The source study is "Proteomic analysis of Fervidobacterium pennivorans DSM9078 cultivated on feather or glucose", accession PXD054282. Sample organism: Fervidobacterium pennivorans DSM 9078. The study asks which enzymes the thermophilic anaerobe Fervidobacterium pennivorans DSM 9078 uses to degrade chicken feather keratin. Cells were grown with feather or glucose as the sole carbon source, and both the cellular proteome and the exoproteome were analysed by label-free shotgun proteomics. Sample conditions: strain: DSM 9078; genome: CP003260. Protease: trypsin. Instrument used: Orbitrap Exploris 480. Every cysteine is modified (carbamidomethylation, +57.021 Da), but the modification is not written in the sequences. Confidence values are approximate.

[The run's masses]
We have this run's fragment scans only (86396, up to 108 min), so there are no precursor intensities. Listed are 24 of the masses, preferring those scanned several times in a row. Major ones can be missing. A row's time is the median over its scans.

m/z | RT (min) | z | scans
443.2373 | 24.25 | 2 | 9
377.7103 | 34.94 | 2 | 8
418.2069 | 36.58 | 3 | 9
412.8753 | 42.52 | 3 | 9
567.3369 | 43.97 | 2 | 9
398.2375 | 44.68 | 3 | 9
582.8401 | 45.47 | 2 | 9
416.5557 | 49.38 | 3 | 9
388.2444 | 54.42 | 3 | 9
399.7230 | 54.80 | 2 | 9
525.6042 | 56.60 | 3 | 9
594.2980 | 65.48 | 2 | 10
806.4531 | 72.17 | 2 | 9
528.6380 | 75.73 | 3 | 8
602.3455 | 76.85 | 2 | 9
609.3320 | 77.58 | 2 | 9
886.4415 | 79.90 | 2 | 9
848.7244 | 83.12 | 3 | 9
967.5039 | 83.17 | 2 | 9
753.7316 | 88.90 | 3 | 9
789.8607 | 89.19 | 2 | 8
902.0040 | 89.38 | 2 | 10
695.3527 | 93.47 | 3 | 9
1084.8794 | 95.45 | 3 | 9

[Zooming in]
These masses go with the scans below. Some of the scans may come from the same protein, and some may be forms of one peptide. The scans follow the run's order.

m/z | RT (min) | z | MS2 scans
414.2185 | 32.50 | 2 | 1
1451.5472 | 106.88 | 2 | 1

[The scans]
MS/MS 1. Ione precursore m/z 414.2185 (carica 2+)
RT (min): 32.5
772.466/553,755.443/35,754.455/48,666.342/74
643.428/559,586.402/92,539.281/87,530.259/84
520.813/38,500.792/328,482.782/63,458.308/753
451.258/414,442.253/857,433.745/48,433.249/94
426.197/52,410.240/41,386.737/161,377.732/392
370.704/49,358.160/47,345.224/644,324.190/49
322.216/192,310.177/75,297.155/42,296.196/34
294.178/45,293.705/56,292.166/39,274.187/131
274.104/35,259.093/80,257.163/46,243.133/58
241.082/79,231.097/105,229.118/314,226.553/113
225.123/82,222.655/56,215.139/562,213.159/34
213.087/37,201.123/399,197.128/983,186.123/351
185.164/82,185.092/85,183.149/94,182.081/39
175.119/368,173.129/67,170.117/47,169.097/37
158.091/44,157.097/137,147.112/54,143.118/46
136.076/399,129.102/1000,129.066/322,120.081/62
Proposed sequence: none found
Part of the spectrum fits: EIVEEGKIAVR, 3+, precursor 414.91. Ions: 175.119 y(1), 243.133 b(2), 274.187 y(2), 345.224 y(3), 458.308 y(4), 586.402 y(5), 643.428 y(6), 772.466 y(7)

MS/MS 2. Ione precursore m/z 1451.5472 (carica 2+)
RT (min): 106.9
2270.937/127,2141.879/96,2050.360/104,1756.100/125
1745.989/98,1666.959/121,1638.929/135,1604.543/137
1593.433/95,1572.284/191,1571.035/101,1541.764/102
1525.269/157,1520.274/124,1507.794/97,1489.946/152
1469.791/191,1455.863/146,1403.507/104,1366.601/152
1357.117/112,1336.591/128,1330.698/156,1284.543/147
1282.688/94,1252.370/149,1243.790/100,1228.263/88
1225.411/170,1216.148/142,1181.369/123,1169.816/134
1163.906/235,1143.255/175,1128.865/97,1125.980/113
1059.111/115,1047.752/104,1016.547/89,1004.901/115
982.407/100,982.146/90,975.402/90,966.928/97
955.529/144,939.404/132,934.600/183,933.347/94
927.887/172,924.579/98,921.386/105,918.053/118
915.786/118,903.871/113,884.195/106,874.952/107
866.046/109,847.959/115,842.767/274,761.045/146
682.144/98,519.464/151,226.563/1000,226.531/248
Proposed sequence: unknown

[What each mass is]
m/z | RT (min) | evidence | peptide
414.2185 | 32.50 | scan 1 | unassigned
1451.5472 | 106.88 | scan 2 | unassigned